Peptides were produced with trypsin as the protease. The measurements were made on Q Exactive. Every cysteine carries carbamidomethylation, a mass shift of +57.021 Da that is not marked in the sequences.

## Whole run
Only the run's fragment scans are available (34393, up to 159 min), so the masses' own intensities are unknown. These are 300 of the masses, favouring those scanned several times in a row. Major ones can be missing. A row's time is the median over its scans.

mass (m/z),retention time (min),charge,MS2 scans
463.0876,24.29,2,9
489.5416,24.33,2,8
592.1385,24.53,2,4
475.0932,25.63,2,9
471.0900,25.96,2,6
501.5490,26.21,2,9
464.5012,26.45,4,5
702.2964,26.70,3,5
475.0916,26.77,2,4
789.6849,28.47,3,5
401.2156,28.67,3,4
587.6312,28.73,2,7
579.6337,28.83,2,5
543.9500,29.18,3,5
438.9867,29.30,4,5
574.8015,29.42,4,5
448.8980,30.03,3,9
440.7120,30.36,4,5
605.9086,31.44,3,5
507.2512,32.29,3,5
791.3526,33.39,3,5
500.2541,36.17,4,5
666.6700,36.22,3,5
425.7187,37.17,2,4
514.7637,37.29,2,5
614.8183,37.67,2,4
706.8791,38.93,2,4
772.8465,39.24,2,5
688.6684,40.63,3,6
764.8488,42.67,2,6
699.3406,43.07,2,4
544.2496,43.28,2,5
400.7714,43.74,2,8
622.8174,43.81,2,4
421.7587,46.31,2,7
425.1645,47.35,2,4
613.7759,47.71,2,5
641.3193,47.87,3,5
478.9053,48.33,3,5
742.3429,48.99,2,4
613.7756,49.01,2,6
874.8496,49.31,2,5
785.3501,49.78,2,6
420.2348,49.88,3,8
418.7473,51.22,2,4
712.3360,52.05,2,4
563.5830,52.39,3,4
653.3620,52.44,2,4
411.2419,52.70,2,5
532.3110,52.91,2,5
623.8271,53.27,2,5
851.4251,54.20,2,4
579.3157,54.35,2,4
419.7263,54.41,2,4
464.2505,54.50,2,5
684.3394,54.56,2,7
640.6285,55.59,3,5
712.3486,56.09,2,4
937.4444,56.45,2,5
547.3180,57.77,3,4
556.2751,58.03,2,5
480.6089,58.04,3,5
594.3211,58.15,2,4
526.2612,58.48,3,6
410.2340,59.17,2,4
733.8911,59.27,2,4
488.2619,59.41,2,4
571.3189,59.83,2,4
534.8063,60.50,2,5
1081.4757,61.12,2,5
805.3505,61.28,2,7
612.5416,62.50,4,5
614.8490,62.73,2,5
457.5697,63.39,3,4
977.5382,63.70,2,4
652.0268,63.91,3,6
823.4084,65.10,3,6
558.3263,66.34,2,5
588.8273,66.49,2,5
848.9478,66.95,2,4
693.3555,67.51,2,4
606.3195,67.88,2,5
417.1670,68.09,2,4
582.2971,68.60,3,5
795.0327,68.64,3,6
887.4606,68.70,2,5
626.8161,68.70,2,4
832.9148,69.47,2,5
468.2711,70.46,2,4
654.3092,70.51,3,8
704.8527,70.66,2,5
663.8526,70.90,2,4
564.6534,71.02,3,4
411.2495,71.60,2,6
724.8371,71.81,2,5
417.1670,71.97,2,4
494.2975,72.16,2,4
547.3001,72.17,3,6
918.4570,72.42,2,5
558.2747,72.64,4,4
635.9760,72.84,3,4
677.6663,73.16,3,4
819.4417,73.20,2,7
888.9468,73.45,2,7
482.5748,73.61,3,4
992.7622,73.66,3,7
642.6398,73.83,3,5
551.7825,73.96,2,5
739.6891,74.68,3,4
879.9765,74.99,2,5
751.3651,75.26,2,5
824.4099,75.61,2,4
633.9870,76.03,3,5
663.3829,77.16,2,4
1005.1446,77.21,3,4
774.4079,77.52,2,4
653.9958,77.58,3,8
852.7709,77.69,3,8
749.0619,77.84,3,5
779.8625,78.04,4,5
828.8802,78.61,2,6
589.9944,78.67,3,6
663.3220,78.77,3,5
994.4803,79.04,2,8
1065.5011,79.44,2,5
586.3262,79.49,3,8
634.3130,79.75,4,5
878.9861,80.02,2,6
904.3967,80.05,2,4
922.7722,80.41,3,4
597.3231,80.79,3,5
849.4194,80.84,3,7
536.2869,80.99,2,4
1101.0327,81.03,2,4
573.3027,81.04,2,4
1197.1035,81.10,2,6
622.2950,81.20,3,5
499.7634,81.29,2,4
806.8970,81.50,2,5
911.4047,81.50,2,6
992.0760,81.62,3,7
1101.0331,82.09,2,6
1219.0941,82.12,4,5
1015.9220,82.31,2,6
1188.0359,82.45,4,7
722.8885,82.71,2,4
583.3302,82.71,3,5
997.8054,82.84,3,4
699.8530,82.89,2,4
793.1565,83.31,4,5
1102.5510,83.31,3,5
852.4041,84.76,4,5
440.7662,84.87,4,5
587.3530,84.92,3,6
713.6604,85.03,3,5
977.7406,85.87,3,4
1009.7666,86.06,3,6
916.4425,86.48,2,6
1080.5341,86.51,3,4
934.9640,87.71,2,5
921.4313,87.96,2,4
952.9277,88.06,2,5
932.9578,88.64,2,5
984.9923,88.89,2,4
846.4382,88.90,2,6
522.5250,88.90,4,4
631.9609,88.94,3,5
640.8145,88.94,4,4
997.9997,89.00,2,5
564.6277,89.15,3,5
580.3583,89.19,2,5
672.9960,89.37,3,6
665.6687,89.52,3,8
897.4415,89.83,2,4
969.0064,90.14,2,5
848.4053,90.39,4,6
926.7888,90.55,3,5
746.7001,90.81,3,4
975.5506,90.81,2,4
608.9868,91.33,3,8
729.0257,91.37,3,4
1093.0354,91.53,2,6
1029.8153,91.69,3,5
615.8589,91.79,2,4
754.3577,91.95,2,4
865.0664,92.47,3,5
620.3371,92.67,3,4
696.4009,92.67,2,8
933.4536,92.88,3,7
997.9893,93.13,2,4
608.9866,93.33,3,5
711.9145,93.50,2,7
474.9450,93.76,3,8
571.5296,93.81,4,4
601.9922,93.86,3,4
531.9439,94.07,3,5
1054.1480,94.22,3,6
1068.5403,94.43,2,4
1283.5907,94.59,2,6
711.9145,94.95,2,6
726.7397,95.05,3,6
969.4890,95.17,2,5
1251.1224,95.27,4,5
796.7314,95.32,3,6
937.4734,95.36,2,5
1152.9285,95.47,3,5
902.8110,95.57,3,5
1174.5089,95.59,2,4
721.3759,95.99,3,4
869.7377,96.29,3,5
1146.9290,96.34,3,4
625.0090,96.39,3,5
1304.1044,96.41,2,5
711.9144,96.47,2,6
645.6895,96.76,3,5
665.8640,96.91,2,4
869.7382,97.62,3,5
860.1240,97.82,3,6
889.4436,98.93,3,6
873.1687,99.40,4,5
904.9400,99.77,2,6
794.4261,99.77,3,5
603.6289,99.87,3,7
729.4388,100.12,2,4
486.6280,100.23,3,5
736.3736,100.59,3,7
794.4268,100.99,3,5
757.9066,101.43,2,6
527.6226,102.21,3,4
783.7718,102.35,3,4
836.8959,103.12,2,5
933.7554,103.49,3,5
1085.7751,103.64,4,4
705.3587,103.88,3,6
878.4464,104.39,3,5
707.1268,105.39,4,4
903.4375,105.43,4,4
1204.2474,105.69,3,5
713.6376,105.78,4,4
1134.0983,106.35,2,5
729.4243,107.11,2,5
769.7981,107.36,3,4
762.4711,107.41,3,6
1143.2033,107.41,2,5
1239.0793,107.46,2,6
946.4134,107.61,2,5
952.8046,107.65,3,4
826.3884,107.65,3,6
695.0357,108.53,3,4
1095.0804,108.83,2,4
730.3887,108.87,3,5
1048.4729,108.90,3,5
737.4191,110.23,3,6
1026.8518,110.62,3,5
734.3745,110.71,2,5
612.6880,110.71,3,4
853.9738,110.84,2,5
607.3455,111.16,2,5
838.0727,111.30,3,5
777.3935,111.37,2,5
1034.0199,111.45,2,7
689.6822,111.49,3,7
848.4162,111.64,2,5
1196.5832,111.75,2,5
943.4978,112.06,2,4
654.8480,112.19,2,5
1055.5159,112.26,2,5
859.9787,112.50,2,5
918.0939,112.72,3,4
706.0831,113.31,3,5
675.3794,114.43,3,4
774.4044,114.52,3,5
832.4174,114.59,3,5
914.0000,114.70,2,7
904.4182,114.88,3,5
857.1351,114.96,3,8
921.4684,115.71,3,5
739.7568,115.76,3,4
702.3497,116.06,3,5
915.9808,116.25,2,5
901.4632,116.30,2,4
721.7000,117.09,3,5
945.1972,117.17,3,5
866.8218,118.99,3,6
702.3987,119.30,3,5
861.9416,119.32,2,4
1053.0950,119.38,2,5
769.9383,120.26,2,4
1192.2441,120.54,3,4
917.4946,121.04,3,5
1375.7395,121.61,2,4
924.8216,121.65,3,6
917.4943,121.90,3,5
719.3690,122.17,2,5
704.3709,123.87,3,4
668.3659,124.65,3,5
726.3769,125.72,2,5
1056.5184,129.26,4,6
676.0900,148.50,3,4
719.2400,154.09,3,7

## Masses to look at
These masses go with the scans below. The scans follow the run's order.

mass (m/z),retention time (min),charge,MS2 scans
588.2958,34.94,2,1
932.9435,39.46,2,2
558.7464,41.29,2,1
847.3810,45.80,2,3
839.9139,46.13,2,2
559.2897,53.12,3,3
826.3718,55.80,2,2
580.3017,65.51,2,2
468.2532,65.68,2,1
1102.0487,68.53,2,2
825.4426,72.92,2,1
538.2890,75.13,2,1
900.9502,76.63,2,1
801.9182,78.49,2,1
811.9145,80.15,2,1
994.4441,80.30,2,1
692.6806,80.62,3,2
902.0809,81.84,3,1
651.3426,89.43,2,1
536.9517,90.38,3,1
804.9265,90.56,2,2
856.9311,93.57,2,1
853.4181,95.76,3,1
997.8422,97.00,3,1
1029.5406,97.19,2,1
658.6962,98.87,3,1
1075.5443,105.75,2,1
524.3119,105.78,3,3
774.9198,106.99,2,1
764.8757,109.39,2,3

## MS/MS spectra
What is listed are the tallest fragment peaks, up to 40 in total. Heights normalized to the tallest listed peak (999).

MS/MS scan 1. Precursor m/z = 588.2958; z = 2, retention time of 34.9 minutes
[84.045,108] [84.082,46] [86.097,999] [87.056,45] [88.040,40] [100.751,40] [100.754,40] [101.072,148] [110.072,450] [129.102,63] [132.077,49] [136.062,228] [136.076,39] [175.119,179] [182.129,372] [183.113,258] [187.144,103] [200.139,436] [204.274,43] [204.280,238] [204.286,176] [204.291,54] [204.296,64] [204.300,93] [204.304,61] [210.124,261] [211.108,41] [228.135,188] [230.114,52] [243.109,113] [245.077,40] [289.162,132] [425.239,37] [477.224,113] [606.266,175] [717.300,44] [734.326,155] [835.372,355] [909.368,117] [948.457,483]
Sequences that fit:
1) QVLTQENGMR (0.99)
What each peak is: [(86.097, "L/I immonium"), (948.457, "y8"), (200.139, "a2"), (835.372, "y7"), (210.124, "b2-H2O"), (228.135, "b2"), (175.119, "y1"), (606.266, "y5"), (734.326, "y6"), (101.072, "a1"), (477.224, "y4"), (84.045, "E-H2O immonium"), (230.114, "internal TQ"), (87.056, "N immonium"), (717.300, "y6-NH3"), (211.108, "b2-NH3"), (425.239, "b4-NH3")]

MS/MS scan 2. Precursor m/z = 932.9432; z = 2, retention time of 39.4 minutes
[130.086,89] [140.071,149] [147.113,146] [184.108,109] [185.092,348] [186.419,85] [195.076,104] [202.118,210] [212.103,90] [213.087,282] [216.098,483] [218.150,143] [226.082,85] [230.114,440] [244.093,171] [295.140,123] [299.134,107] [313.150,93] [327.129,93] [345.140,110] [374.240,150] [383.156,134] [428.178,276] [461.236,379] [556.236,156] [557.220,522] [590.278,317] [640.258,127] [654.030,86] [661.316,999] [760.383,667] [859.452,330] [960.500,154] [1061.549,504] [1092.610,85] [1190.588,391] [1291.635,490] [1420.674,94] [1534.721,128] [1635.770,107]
Sequences that fit:
1) QTTNETETTVVAENEAK (0.99)
What each peak is: [(661.316, "y6"), (760.383, "y7"), (557.220, "b5-NH3"), (1061.549, "y10"), (1291.635, "y12"), (216.098, "internal TN"), (230.114, "b2"), (1190.588, "y11"), (461.236, "y4"), (859.452, "y8"), (590.278, "y5"), (213.087, "b2-NH3"), (428.178, "b4-NH3"), (202.118, "a2"), (244.093, "internal NE"), (556.236, "b5-H2O"), (960.500, "y9"), (147.113, "y1"), (218.150, "y2"), (1534.721, "y14"), (345.140, "internal TNE"), (1635.770, "y15"), (1420.674, "y13"), (313.150, "b3-H2O"), (327.129, "internal TNE-H2O"), (212.103, "b2-H2O"), (130.086, "y1-NH3"), (226.082, "internal NE-H2O")]

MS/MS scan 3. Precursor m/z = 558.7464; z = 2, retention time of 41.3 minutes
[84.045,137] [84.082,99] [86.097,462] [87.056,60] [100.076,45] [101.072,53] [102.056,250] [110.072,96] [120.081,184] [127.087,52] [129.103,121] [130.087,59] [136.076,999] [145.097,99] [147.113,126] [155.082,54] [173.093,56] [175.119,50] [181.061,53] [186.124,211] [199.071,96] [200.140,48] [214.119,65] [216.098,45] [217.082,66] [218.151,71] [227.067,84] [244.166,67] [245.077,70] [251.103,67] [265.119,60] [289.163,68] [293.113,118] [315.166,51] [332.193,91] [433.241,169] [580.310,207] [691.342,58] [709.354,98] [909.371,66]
Sequences that fit:
1) EDYEFTNAK (0.99)
What each peak is: [(136.076, "Y immonium"), (102.056, "a1"), (580.310, "y5"), (120.081, "F immonium"), (433.241, "y4"), (84.045, "E-H2O immonium"), (147.113, "y1"), (129.103, "y1-H2O"), (293.113, "internal YE"), (84.082, "K-NH3 immonium"), (709.354, "y6"), (332.193, "y3"), (227.067, "b2-H2O"), (218.151, "y2"), (245.077, "b2"), (217.082, "a2"), (87.056, "N immonium"), (265.119, "internal YE-CO"), (130.087, "y1-NH3"), (691.342, "y6-H2O"), (315.166, "y3-NH3"), (200.140, "y2-H2O"), (216.098, "internal TN")]

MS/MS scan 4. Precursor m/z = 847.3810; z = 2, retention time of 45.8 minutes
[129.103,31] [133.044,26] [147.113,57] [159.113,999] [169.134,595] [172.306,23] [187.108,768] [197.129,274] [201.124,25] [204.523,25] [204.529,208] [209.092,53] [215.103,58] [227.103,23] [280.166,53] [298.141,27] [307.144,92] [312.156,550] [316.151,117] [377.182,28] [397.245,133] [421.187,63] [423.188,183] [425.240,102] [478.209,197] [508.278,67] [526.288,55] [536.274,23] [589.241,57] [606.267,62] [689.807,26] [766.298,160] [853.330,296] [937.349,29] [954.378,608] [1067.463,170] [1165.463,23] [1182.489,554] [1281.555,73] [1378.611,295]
Sequences that fit:
1) SVEPVDITSCQGNCK (0.99)
What each peak is: [(159.113, "a2"), (187.108, "b2"), (954.378, "y8"), (169.134, "internal PV-CO"), (1182.489, "y10"), (312.156, "internal PVD"), (853.330, "y7"), (1378.611, "y12"), (197.129, "internal PV"), (478.209, "y4"), (1067.463, "y9"), (766.298, "y6"), (316.151, "b3"), (425.240, "internal VEPV"), (307.144, "y2"), (1281.555, "y11"), (421.187, "y3"), (606.267, "y5"), (215.103, "internal VD"), (147.113, "y1"), (589.241, "y5-NH3"), (526.288, "internal PVDIT"), (209.092, "internal EP-H2O"), (129.103, "y1-H2O"), (937.349, "y8-NH3"), (298.141, "b3-H2O"), (133.044, "C(cam) immonium"), (689.807, "y12++"), (1165.463, "y10-NH3"), (227.103, "internal EP")]

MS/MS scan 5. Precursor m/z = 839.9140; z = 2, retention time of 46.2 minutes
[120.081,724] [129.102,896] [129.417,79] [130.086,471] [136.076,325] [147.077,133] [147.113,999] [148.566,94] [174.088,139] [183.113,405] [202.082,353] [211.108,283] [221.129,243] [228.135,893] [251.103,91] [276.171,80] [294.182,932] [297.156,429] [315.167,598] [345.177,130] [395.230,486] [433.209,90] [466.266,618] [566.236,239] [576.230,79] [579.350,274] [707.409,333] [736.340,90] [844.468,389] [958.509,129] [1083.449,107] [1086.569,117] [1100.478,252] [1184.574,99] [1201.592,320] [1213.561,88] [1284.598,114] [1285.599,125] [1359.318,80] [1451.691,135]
Sequences that fit:
1) INSYDQNHQIATFK (0.99)
What each peak is: [(147.113, "y1"), (294.182, "y2"), (129.102, "y1-H2O"), (228.135, "b2"), (120.081, "F immonium"), (466.266, "y4"), (315.167, "b3"), (395.230, "y3"), (130.086, "y1-NH3"), (297.156, "b3-H2O"), (844.468, "y7"), (202.082, "internal NS"), (707.409, "y6"), (136.076, "Y immonium"), (1201.592, "y10"), (211.108, "b2-NH3"), (579.350, "y5"), (1100.478, "b9"), (174.088, "internal NS-CO"), (1451.691, "y12"), (958.509, "y8"), (1285.599, "b11 isotope"), (1086.569, "y9"), (1284.598, "b11"), (1083.449, "b9-NH3"), (1184.574, "y10-NH3"), (251.103, "internal SY"), (1213.561, "b10"), (276.171, "y2-H2O"), (576.230, "b5-NH3")]

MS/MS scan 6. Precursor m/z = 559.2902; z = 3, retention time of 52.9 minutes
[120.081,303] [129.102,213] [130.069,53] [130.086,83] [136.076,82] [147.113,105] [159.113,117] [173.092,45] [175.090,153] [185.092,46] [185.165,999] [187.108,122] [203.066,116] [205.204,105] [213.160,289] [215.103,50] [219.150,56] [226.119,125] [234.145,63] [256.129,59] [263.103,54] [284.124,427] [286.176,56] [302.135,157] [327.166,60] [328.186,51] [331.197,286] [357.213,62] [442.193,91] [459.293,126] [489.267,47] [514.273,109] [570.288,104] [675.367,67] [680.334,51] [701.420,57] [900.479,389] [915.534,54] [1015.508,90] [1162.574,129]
Sequences that fit:
1) LVDSVFDPQTDKPSK (0.99)
What each peak is: [(185.165, "a2"), (284.124, "internal VDS-H2O"), (900.479, "y8"), (120.081, "F immonium"), (213.160, "b2"), (331.197, "y3"), (129.102, "y1-H2O"), (302.135, "internal VDS"), (1162.574, "y10"), (459.293, "y4"), (226.119, "internal PQ"), (187.108, "internal SV"), (159.113, "internal SV-CO"), (203.066, "internal DS"), (147.113, "y1"), (570.288, "internal PQTDK"), (442.193, "internal DPQT"), (1015.508, "y9"), (130.086, "y1-NH3"), (675.367, "y6"), (234.145, "y2"), (327.166, "internal PQT"), (263.103, "internal FD"), (328.186, "b3"), (215.103, "internal VD"), (185.092, "internal PS")]

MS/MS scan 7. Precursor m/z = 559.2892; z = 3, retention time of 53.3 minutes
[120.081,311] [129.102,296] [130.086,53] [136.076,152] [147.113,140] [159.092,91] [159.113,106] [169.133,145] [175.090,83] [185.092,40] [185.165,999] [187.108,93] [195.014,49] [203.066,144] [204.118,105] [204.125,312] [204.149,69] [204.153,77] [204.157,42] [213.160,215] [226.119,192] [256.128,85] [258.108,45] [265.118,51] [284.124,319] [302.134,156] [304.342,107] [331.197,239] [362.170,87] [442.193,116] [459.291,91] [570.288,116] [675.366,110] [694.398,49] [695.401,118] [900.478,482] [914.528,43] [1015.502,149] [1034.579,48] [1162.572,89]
Same precursor as scan 6 and at about the same time. The peaks in common include scan 6's b2, y1, y3, y4, y6, y8, y9 and y10.
Sequences that fit:
1) LVDSVFDPQTDKPSK (0.99)
What each peak is: [(185.165, "a2"), (900.478, "y8"), (284.124, "internal VDS-H2O"), (120.081, "F immonium"), (129.102, "y1-H2O"), (331.197, "y3"), (213.160, "b2"), (226.119, "internal PQ"), (302.134, "internal VDS"), (1015.502, "y9"), (203.066, "internal DS"), (147.113, "y1"), (442.193, "internal DPQT"), (570.288, "internal PQTDK"), (675.366, "y6"), (159.113, "internal SV-CO"), (187.108, "internal SV"), (459.291, "y4"), (1162.572, "y10"), (362.170, "internal VFD"), (130.086, "y1-NH3"), (185.092, "internal PS")]

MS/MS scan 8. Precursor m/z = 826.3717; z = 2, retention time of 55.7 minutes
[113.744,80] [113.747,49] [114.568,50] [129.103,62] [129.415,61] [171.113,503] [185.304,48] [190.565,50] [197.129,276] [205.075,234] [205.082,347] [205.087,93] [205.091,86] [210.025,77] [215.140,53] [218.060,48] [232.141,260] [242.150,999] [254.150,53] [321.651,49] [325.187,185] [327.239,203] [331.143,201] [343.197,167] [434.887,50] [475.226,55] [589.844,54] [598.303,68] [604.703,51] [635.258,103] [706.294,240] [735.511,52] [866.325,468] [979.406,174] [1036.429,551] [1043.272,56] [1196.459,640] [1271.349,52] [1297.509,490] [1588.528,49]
Sequences that fit:
1) LGALTCGLCACNEGR (0.99)
What each peak is: [(242.150, "b3"), (1196.459, "y10"), (1036.429, "y9"), (171.113, "b2"), (1297.509, "y11"), (866.325, "y7"), (197.129, "internal LT-H2O"), (232.141, "y2"), (706.294, "y6"), (331.143, "internal CGL"), (979.406, "y8"), (343.197, "internal GALT"), (635.258, "y5"), (598.303, "b6-H2O"), (475.226, "y4"), (215.140, "internal LT"), (218.060, "internal CG")]

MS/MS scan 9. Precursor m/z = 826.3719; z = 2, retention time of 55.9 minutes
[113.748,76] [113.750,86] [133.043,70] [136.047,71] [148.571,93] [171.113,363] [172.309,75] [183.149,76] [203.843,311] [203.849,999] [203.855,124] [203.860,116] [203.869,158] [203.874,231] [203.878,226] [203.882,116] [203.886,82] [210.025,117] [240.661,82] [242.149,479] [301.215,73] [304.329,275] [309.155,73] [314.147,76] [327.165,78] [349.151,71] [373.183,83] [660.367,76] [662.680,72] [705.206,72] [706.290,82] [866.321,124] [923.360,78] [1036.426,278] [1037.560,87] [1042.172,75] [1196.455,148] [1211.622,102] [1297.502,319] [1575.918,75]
Same precursor as scan 8 and at about the same time. Shared peaks include that scan's b2, b3, y6, y7, y9, y10 and y11.
Sequences that fit:
1) LGALTCGLCACNEGR (0.99)
What each peak is: [(242.149, "b3"), (171.113, "b2"), (1297.502, "y11"), (1036.426, "y9"), (1196.455, "y10"), (866.321, "y7"), (706.290, "y6"), (133.043, "C(cam) immonium")]

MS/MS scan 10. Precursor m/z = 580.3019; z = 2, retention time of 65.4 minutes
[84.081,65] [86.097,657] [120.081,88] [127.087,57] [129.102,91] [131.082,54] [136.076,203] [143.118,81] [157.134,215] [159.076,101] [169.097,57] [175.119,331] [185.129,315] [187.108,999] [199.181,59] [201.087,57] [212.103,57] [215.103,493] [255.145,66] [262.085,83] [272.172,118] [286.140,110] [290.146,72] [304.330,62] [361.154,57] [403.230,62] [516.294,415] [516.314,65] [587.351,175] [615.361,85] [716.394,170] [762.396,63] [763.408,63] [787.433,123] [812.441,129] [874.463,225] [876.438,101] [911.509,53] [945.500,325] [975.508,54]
Sequences that fit:
1) DVASAEALLDR (0.99)
What each peak is: [(187.108, "a2"), (86.097, "L/I immonium"), (215.103, "b2"), (175.119, "y1"), (945.500, "y9"), (185.129, "internal AL"), (874.463, "y8"), (157.134, "internal AL-CO"), (587.351, "y5"), (716.394, "y6"), (787.433, "y7"), (286.140, "b3"), (159.076, "internal AS"), (290.146, "y2"), (516.314, "y4"), (403.230, "y3"), (201.087, "internal AE"), (131.082, "internal AS-CO")]

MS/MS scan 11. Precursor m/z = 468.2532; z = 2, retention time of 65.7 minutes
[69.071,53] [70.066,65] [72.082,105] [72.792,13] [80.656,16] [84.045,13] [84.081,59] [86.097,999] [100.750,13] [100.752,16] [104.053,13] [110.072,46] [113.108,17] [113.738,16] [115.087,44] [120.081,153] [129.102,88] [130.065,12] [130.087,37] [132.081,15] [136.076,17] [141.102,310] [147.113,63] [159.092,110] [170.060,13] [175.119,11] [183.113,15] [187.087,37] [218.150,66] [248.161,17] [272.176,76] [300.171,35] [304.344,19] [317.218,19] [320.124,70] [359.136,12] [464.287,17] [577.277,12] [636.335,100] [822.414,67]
Sequences that fit:
1) IWGDFVAK (0.99)
What each peak is: [(86.097, "L/I immonium"), (120.081, "F immonium"), (159.092, "W immonium"), (72.082, "V immonium"), (636.335, "y6"), (129.102, "y1-H2O"), (272.176, "a2"), (320.124, "internal GDF"), (822.414, "y7"), (218.150, "y2"), (147.113, "y1"), (84.081, "K-NH3 immonium"), (130.087, "y1-NH3"), (300.171, "b2"), (317.218, "y3"), (464.287, "y4"), (359.136, "internal WGD")]

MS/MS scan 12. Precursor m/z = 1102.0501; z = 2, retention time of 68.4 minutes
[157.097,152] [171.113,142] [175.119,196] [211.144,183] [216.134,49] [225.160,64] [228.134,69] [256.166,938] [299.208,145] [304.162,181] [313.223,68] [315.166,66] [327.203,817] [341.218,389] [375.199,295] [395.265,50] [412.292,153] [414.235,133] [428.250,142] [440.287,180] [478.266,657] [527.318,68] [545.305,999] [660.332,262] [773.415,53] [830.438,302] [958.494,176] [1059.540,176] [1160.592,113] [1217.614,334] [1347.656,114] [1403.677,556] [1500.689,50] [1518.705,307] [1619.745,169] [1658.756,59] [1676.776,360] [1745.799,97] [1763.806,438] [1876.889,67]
Sequences that fit: unidentified

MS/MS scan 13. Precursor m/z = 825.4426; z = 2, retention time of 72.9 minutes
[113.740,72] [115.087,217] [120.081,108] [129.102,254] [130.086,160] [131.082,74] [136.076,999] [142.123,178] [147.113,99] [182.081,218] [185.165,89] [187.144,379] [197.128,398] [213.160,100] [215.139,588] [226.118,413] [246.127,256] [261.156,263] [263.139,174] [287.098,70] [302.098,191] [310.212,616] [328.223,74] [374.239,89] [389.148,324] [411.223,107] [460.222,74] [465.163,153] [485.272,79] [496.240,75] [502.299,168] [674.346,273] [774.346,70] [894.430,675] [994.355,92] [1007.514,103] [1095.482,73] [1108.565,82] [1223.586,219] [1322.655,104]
Sequences that fit:
1) LTIVDTIGYGDQINK (0.99)
What each peak is: [(136.076, "Y immonium"), (894.430, "y8"), (310.212, "b3-H2O"), (215.139, "b2"), (197.128, "b2-H2O"), (187.144, "a2"), (674.346, "y6"), (261.156, "y2"), (129.102, "y1-H2O"), (1223.586, "y11"), (502.299, "y4"), (130.086, "y1-NH3"), (1322.655, "y12"), (1007.514, "y9"), (213.160, "internal IV"), (147.113, "y1"), (185.165, "internal IV-CO"), (374.239, "y3"), (1108.565, "y10"), (485.272, "y4-NH3"), (328.223, "b3")]

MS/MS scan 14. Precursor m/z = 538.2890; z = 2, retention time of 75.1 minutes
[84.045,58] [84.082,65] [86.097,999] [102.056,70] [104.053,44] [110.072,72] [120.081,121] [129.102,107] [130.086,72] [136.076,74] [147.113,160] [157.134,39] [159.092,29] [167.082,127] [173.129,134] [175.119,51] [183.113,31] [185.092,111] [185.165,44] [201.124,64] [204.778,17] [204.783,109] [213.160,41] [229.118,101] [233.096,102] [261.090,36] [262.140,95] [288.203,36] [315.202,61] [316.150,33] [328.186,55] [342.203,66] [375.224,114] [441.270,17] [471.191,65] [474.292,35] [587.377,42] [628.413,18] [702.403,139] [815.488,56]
Sequences that fit:
1) EMIDLVLDK (0.99)
What each peak is: [(86.097, "L/I immonium"), (147.113, "y1"), (702.403, "y6"), (375.224, "y3"), (129.102, "y1-H2O"), (233.096, "a2"), (229.118, "internal ID"), (262.140, "y2"), (130.086, "y1-NH3"), (102.056, "a1"), (342.203, "internal IDL"), (84.082, "K-NH3 immonium"), (471.191, "b4-H2O"), (201.124, "internal ID-CO"), (84.045, "E-H2O immonium"), (815.488, "y7"), (328.186, "internal DLV"), (104.053, "M immonium"), (185.165, "internal LV-CO"), (587.377, "y5"), (213.160, "internal LV"), (261.090, "b2"), (474.292, "y4"), (441.270, "internal IDLV")]

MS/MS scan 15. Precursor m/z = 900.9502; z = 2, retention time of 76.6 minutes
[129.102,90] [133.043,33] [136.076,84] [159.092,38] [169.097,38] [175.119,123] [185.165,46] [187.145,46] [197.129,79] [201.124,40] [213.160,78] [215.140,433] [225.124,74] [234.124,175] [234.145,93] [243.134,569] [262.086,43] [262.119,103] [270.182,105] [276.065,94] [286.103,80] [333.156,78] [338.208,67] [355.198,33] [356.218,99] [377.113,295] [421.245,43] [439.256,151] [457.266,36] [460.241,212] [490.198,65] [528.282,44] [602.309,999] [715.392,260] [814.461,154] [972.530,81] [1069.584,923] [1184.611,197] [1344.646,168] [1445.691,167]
Sequences that fit:
1) ELITCDPASVIPMAQR (0.99)
What each peak is: [(602.309, "y5"), (1069.584, "y10"), (243.134, "b2"), (215.140, "a2"), (377.113, "internal TCD"), (715.392, "y6"), (1184.611, "y11"), (1344.646, "y12"), (1445.691, "y13"), (814.461, "y7"), (439.256, "b4-H2O"), (175.119, "y1"), (356.218, "b3"), (276.065, "internal CD"), (972.530, "y9"), (213.160, "internal VI"), (225.124, "b2-H2O"), (338.208, "b3-H2O"), (490.198, "internal ITCD"), (185.165, "internal VI-CO"), (262.086, "internal TC"), (169.097, "internal PA"), (457.266, "b4"), (355.198, "internal PASV"), (133.043, "C(cam) immonium")]

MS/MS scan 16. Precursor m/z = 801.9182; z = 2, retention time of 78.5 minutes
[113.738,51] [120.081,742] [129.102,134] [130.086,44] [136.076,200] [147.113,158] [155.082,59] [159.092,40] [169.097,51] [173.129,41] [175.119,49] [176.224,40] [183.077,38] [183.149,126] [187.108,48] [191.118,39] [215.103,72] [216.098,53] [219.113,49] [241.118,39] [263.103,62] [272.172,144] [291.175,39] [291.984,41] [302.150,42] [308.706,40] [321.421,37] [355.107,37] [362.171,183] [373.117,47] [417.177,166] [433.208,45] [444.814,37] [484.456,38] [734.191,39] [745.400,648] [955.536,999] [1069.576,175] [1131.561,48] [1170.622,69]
Sequences that fit:
1) VDFATNPLPGAFTPR (0.99)
What each peak is: [(955.536, "y9"), (120.081, "F immonium"), (745.400, "y7"), (362.171, "b3"), (1069.576, "y10"), (272.172, "y2"), (215.103, "b2"), (1170.622, "y11"), (263.103, "internal DF"), (155.082, "internal PG"), (216.098, "internal TN"), (175.119, "y1"), (219.113, "internal FA"), (187.108, "a2"), (433.208, "b4"), (191.118, "internal FA-CO")]

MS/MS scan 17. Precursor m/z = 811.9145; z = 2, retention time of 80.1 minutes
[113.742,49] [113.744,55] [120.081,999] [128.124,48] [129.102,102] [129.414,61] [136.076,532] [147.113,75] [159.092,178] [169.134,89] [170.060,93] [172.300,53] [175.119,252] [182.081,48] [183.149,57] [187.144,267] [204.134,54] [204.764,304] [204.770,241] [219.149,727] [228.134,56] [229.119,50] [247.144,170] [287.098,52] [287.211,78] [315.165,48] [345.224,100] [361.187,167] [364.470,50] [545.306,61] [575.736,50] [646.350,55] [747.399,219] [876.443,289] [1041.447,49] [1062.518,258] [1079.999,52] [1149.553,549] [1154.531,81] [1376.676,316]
Sequences that fit:
1) FVGGLSWETTAEGLR (0.99)
What each peak is: [(120.081, "F immonium"), (219.149, "a2"), (1149.553, "b11"), (1376.676, "y13"), (876.443, "y8"), (1062.518, "y9"), (175.119, "y1"), (747.399, "y7"), (159.092, "W immonium"), (247.144, "b2"), (361.187, "b4"), (345.224, "y3"), (545.306, "y5"), (228.134, "internal GGL"), (646.350, "y6"), (315.165, "internal GGLS")]

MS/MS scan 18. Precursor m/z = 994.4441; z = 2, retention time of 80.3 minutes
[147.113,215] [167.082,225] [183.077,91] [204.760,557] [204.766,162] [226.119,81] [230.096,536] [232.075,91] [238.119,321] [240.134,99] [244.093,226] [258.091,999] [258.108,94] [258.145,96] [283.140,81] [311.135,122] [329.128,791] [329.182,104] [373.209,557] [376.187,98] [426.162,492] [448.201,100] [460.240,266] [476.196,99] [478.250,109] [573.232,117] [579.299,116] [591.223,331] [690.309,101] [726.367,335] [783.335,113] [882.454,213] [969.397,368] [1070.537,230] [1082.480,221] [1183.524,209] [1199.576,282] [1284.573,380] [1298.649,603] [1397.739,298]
Sequences that fit:
1) PCAFDLTTLGECYSPEK (0.99)
What each peak is: [(258.091, "b2"), (329.128, "b3"), (373.209, "y3"), (230.096, "a2"), (1284.573, "y11"), (969.397, "y8"), (591.223, "b5"), (460.240, "y4"), (1082.480, "y9"), (147.113, "y1"), (1183.524, "y10"), (783.335, "y6"), (448.201, "a4"), (476.196, "b4"), (376.187, "internal FDL"), (258.145, "y2-H2O"), (232.075, "internal CA")]

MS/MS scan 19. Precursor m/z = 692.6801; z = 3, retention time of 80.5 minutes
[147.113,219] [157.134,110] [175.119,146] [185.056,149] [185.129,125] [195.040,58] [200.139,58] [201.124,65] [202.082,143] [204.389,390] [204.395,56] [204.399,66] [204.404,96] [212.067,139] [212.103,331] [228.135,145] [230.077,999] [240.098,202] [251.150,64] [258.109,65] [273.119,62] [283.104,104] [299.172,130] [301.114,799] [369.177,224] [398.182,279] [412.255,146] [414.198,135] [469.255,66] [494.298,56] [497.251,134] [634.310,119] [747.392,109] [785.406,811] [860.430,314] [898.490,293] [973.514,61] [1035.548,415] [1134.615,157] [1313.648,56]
Sequences that fit:
1) NHATNVGTM[Oxidation]VHLPVGYHGR (0.85)
What each peak is: [(785.406, "y7"), (1035.548, "y9"), (898.490, "y8"), (1134.615, "y10"), (175.119, "y1"), (497.251, "internal M[Oxidation]VHL")]

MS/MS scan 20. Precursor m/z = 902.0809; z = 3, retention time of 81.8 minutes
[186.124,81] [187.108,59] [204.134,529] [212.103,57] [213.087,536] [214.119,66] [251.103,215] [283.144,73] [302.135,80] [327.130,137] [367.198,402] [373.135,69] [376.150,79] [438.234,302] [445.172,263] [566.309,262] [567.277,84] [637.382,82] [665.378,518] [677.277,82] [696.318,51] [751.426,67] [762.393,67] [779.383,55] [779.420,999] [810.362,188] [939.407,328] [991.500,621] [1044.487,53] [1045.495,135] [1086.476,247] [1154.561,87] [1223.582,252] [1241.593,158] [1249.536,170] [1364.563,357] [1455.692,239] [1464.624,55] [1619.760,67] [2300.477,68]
Sequences that fit:
1) RYFVVNPDYSVDYFENEEAYGK (0.99)
What each peak is: [(779.420, "b6"), (991.500, "b8"), (213.087, "internal PD"), (204.134, "y2"), (665.378, "b5"), (367.198, "y3"), (1364.563, "y11"), (939.407, "y8"), (438.234, "y4"), (566.309, "b4"), (1223.582, "b10-H2O"), (1086.476, "y9"), (1455.692, "b12"), (251.103, "internal YS"), (810.362, "y7"), (1249.536, "y10"), (1241.593, "b10"), (327.130, "internal NPD"), (1154.561, "b9"), (567.277, "y5"), (677.277, "internal PDYSVD"), (637.382, "a5"), (186.124, "y2-H2O"), (302.135, "internal SVD"), (376.150, "internal PDY"), (373.135, "internal ENE"), (751.426, "a6"), (762.393, "b6-NH3"), (214.119, "internal VN"), (187.108, "y2-NH3"), (212.103, "internal NP"), (696.318, "y6")]

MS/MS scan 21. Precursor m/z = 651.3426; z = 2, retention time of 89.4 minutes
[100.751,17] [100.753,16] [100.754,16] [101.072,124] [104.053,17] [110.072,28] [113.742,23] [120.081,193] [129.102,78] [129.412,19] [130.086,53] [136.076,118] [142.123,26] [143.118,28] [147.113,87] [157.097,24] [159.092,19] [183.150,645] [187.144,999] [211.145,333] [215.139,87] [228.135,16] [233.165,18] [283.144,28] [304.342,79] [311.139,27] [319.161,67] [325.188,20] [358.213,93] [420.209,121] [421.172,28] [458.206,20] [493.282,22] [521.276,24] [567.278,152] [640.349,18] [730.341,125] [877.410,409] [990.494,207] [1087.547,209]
Sequences that fit:
1) TIPLFYFTGDK (0.99)
What each peak is: [(187.144, "a2"), (183.150, "internal IP-CO"), (877.410, "y7"), (211.145, "internal IP"), (1087.547, "y9"), (990.494, "y8"), (120.081, "F immonium"), (567.278, "y5"), (730.341, "y6"), (420.209, "y4"), (136.076, "Y immonium"), (358.213, "internal PLF"), (147.113, "y1"), (215.139, "b2"), (129.102, "y1-H2O"), (319.161, "y3"), (130.086, "y1-NH3"), (283.144, "internal FY-CO"), (421.172, "internal FTGD"), (311.139, "internal FY"), (521.276, "internal PLFY"), (458.206, "internal FYF")]

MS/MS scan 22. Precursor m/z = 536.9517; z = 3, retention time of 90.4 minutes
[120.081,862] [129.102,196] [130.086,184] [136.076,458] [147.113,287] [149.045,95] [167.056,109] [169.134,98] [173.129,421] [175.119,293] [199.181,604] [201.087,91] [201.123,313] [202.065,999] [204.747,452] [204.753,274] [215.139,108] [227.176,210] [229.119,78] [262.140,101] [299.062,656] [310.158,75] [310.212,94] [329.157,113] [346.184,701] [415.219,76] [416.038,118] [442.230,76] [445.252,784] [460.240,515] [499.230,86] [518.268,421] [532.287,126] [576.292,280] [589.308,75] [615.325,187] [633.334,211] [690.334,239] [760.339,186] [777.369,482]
Sequences that fit:
1) LLTVEYLSNMVNGR (0.99)
What each peak is: [(445.252, "y4"), (346.184, "y3"), (199.181, "a2"), (777.369, "y7"), (136.076, "Y immonium"), (175.119, "y1"), (576.292, "y5"), (690.334, "y6"), (227.176, "b2"), (760.339, "y7-NH3"), (329.157, "y3-NH3"), (310.212, "b3-H2O")]

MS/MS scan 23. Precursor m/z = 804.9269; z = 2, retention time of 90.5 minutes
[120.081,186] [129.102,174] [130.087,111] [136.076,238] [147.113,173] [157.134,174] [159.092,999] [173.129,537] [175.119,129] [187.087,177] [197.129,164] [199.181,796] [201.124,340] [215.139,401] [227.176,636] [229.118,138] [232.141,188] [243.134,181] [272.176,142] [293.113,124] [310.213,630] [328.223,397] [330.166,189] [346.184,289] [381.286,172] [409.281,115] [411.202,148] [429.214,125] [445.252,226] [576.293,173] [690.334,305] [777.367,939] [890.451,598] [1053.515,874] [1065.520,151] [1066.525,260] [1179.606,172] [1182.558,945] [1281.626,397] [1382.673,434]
The same neutral mass as scan 22, in a different charge state and at about the same time. Recurring here: that scan's b2, y1, y3, y4, y5, y6 and y7.
Sequences that fit:
1) LLTVEYLSNMVNGR (0.99)
What each peak is: [(1182.558, "y10"), (777.367, "y7"), (1053.515, "y9"), (199.181, "a2"), (227.176, "b2"), (310.213, "b3-H2O"), (890.451, "y8"), (173.129, "internal TV-CO"), (1382.673, "y12"), (215.139, "internal LT"), (1281.626, "y11"), (328.223, "b3"), (201.124, "internal TV"), (690.334, "y6"), (346.184, "y3"), (136.076, "Y immonium"), (445.252, "y4"), (330.166, "internal TVE"), (232.141, "y2"), (576.293, "y5"), (197.129, "internal LT-H2O"), (229.118, "internal VE"), (175.119, "y1"), (293.113, "internal EY"), (409.281, "b4-H2O")]

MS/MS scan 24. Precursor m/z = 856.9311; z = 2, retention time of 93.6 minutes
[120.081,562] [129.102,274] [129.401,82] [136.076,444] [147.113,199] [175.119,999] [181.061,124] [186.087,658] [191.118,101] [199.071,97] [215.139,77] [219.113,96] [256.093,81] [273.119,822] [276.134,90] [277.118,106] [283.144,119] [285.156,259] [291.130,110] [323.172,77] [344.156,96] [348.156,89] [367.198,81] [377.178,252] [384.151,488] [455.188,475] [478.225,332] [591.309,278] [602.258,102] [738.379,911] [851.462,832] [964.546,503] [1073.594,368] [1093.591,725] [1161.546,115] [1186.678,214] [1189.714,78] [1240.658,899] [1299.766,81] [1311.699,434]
Sequences that fit:
1) ESGQAFEIIFLTSDR (0.99)
What each peak is: [(175.119, "y1"), (738.379, "y6"), (1240.658, "y10"), (851.462, "y7"), (273.119, "y2-NH3"), (1093.591, "y9"), (186.087, "internal GQ"), (120.081, "F immonium"), (964.546, "y8"), (384.151, "b4-H2O"), (455.188, "b5-H2O"), (1311.699, "y11"), (478.225, "y4"), (591.309, "y5"), (377.178, "y3"), (277.118, "internal FE"), (602.258, "b6-H2O"), (191.118, "internal AF-CO"), (199.071, "b2-H2O"), (344.156, "internal SGQA"), (219.113, "internal AF"), (348.156, "internal AFE"), (256.093, "b3-H2O"), (215.139, "internal LT")]

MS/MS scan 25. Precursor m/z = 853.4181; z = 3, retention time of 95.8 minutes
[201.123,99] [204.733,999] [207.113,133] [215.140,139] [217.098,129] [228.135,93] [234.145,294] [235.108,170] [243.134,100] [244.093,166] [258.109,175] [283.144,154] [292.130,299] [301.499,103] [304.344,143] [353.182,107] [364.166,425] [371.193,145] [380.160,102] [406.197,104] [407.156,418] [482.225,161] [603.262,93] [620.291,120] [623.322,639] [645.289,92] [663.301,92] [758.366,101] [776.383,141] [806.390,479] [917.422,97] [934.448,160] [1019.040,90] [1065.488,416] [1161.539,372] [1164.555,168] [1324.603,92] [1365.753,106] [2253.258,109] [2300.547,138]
Sequences that fit:
1) ELQEYIIYQDVVMQSVQEESK (0.99)
What each peak is: [(806.390, "y7"), (407.156, "internal YQD"), (1065.488, "y9"), (292.130, "internal YQ"), (234.145, "y2"), (258.109, "internal QE"), (1164.555, "y10"), (244.093, "internal QD"), (482.225, "b4-H2O"), (934.448, "y8"), (371.193, "b3"), (776.383, "b6"), (215.140, "a2"), (620.291, "y5"), (353.182, "b3-H2O"), (406.197, "internal EYI"), (758.366, "b6-H2O"), (243.134, "b2"), (917.422, "y8-NH3"), (603.262, "y5-NH3"), (228.135, "internal VQ"), (663.301, "b5"), (645.289, "b5-H2O")]

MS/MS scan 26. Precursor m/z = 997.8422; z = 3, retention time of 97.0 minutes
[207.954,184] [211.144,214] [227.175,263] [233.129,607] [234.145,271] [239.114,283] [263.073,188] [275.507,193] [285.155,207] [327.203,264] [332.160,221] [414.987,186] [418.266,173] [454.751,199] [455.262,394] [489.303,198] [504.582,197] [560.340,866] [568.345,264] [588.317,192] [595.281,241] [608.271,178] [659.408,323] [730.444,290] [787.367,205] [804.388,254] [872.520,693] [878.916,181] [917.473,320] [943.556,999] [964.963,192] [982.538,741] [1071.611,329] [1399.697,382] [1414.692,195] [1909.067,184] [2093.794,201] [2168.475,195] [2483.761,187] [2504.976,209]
Sequences that fit:
1) IIAAAQSDFPTSPYASDGQQAAAAVAAALSK (0.90)
What each peak is: [(943.556, "y11"), (560.340, "y6"), (872.520, "y10"), (1071.611, "y12"), (659.408, "y7"), (917.473, "b9"), (730.444, "y8"), (234.145, "y2"), (568.345, "b6"), (327.203, "internal IAAA"), (227.175, "b2"), (332.160, "internal PYA"), (285.155, "internal AAAA"), (489.303, "y5"), (418.266, "y4")]

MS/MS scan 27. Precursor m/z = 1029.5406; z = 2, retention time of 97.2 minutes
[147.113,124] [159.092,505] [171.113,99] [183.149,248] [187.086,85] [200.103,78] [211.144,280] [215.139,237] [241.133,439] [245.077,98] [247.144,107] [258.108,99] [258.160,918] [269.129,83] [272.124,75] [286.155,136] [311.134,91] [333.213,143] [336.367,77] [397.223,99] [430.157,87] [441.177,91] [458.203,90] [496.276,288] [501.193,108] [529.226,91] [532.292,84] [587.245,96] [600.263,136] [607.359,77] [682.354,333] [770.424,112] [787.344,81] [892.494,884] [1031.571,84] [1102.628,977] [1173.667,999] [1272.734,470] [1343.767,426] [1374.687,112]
Sequences that fit:
1) WVGDEQAVAPLPLWYSVK (0.99)
What each peak is: [(1173.667, "y10"), (1102.628, "y9"), (258.160, "a2"), (892.494, "y7"), (159.092, "W immonium"), (1272.734, "y11"), (1343.767, "y12"), (682.354, "y5"), (496.276, "y4"), (211.144, "internal PL"), (183.149, "internal PL-CO"), (333.213, "y3"), (286.155, "b2"), (147.113, "y1"), (770.424, "internal PLPLWY"), (171.113, "internal AV"), (258.108, "internal EQ"), (397.223, "internal PLW"), (245.077, "internal DE"), (587.245, "b5"), (458.203, "b4"), (430.157, "internal GDEQ"), (200.103, "internal QA"), (607.359, "internal PLPLW"), (272.124, "internal VGD")]

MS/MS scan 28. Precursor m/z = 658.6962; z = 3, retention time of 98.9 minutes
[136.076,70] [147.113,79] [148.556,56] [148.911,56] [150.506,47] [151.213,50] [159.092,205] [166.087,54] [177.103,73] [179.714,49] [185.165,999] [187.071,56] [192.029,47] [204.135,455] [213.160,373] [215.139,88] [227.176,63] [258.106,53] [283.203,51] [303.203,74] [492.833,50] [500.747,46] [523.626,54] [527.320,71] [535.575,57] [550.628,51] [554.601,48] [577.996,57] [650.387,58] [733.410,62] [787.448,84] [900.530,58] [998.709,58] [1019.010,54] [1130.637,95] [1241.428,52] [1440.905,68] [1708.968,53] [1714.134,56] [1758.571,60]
Sequences that fit:
1) VLEGFEGLTQLHSLFVGK (0.90)
What each peak is: [(185.165, "a2"), (204.135, "y2"), (213.160, "b2"), (215.139, "internal LT"), (787.448, "y7"), (147.113, "y1"), (303.203, "y3"), (900.530, "y8"), (650.387, "y6"), (187.071, "internal EG")]

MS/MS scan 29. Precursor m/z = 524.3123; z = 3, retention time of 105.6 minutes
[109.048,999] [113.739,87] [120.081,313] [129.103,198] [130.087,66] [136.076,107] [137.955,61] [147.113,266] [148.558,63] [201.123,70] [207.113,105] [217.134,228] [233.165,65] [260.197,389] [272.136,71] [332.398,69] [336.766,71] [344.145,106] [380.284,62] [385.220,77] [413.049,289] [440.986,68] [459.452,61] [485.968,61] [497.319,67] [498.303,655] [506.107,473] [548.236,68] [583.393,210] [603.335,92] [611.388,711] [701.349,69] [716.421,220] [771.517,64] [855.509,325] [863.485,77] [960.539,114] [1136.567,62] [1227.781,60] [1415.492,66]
Sequences that fit:
1) DRLILPFLDLDIK (0.99)
What each peak is: [(611.388, "b5"), (498.303, "b4"), (260.197, "y2"), (855.509, "b7"), (120.081, "F immonium"), (147.113, "y1"), (716.421, "y6"), (583.393, "a5"), (129.103, "y1-H2O"), (960.539, "y8"), (344.145, "internal DLD"), (603.335, "y5"), (385.220, "b3"), (863.485, "y7"), (272.136, "b2"), (701.349, "internal PFLDLD"), (130.087, "y1-NH3"), (485.968, "y12+++")]

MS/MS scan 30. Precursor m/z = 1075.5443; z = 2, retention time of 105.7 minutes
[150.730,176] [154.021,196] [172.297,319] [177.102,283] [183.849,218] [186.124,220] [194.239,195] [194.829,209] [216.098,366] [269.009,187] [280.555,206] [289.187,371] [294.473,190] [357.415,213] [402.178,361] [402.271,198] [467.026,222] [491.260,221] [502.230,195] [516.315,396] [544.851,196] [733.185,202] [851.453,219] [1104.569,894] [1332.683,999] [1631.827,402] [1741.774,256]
Sequences that fit:
1) GFTNVDALDISQEMLNLAAK (0.90)
What each peak is: [(1332.683, "y12"), (1104.569, "y10"), (1631.827, "y15"), (516.315, "y5"), (289.187, "y3"), (216.098, "internal TN"), (402.178, "b4-H2O"), (177.102, "a2"), (402.271, "y4"), (502.230, "b5-NH3")]

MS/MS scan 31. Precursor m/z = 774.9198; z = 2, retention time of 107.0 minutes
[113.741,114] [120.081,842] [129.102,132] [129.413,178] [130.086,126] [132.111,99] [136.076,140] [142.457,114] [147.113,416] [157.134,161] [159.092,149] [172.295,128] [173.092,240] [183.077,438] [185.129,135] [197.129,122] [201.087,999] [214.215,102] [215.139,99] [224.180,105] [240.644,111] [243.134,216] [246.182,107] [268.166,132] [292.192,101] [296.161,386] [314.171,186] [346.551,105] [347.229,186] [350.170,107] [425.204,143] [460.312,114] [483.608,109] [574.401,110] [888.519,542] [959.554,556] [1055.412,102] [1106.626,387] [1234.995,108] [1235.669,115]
Sequences that fit:
1) EAIEFAWELLTVK (0.99)
What each peak is: [(201.087, "b2"), (120.081, "F immonium"), (959.554, "y8"), (888.519, "y7"), (183.077, "b2-H2O"), (147.113, "y1"), (1106.626, "y9"), (296.161, "b3-H2O"), (173.092, "a2"), (243.134, "internal IE"), (347.229, "y3"), (314.171, "b3"), (157.134, "internal AI-CO"), (159.092, "W immonium"), (425.204, "b4-H2O"), (185.129, "internal AI"), (129.102, "y1-H2O"), (130.086, "y1-NH3"), (197.129, "internal LT-H2O"), (1235.669, "y10"), (460.312, "y4"), (246.182, "y2"), (215.139, "internal LT")]

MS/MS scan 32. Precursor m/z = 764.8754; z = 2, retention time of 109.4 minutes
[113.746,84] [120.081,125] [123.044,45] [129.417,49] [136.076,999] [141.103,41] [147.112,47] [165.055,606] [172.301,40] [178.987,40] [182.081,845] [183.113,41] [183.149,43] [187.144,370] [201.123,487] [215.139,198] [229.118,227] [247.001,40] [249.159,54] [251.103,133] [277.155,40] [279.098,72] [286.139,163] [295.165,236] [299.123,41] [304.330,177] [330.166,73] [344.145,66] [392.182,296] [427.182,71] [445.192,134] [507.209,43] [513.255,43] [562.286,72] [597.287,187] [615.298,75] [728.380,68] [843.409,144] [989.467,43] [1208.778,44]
Sequences that fit:
1) TLDDLGLDYLDLY (0.99)
What each peak is: [(136.076, "Y immonium"), (182.081, "y1"), (201.123, "internal LD-CO"), (187.144, "a2"), (392.182, "y3-H2O"), (295.165, "y2"), (229.118, "internal LD"), (215.139, "b2"), (597.287, "b6-H2O"), (286.139, "internal DLG"), (843.409, "b8"), (445.192, "b4"), (251.103, "internal DY-CO"), (615.298, "b6"), (330.166, "b3"), (279.098, "internal DY"), (427.182, "b4-H2O"), (728.380, "b7"), (344.145, "internal LDD"), (507.209, "internal DYLD"), (277.155, "y2-H2O")]

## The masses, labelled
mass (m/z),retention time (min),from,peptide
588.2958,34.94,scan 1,QVLTQENGMR
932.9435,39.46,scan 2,QTTNETETTVVAENEAK
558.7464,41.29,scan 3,EDYEFTNAK
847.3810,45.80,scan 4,SVEPVDITSCQGNCK
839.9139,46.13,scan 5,INSYDQNHQIATFK
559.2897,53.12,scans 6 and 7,LVDSVFDPQTDKPSK
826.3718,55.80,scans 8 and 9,LGALTCGLCACNEGR
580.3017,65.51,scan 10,DVASAEALLDR
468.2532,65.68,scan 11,IWGDFVAK
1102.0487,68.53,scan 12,not assigned
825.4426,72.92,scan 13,LTIVDTIGYGDQINK
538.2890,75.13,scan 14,EMIDLVLDK
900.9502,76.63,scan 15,ELITCDPASVIPMAQR
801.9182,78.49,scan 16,VDFATNPLPGAFTPR
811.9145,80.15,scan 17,FVGGLSWETTAEGLR
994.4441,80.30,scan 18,PCAFDLTTLGECYSPEK
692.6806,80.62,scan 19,NHATNVGTM[Oxidation]VHLPVGYHGR
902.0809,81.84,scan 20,RYFVVNPDYSVDYFENEEAYGK
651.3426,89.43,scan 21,TIPLFYFTGDK
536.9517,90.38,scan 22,LLTVEYLSNMVNGR
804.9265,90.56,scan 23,LLTVEYLSNMVNGR
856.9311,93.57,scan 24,ESGQAFEIIFLTSDR
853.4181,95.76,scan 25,ELQEYIIYQDVVMQSVQEESK
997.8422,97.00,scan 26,IIAAAQSDFPTSPYASDGQQAAAAVAAALSK
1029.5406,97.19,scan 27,WVGDEQAVAPLPLWYSVK
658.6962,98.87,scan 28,VLEGFEGLTQLHSLFVGK
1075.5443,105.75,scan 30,GFTNVDALDISQEMLNLAAK
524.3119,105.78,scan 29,DRLILPFLDLDIK
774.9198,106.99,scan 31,EAIEFAWELLTVK
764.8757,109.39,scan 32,TLDDLGLDYLDLY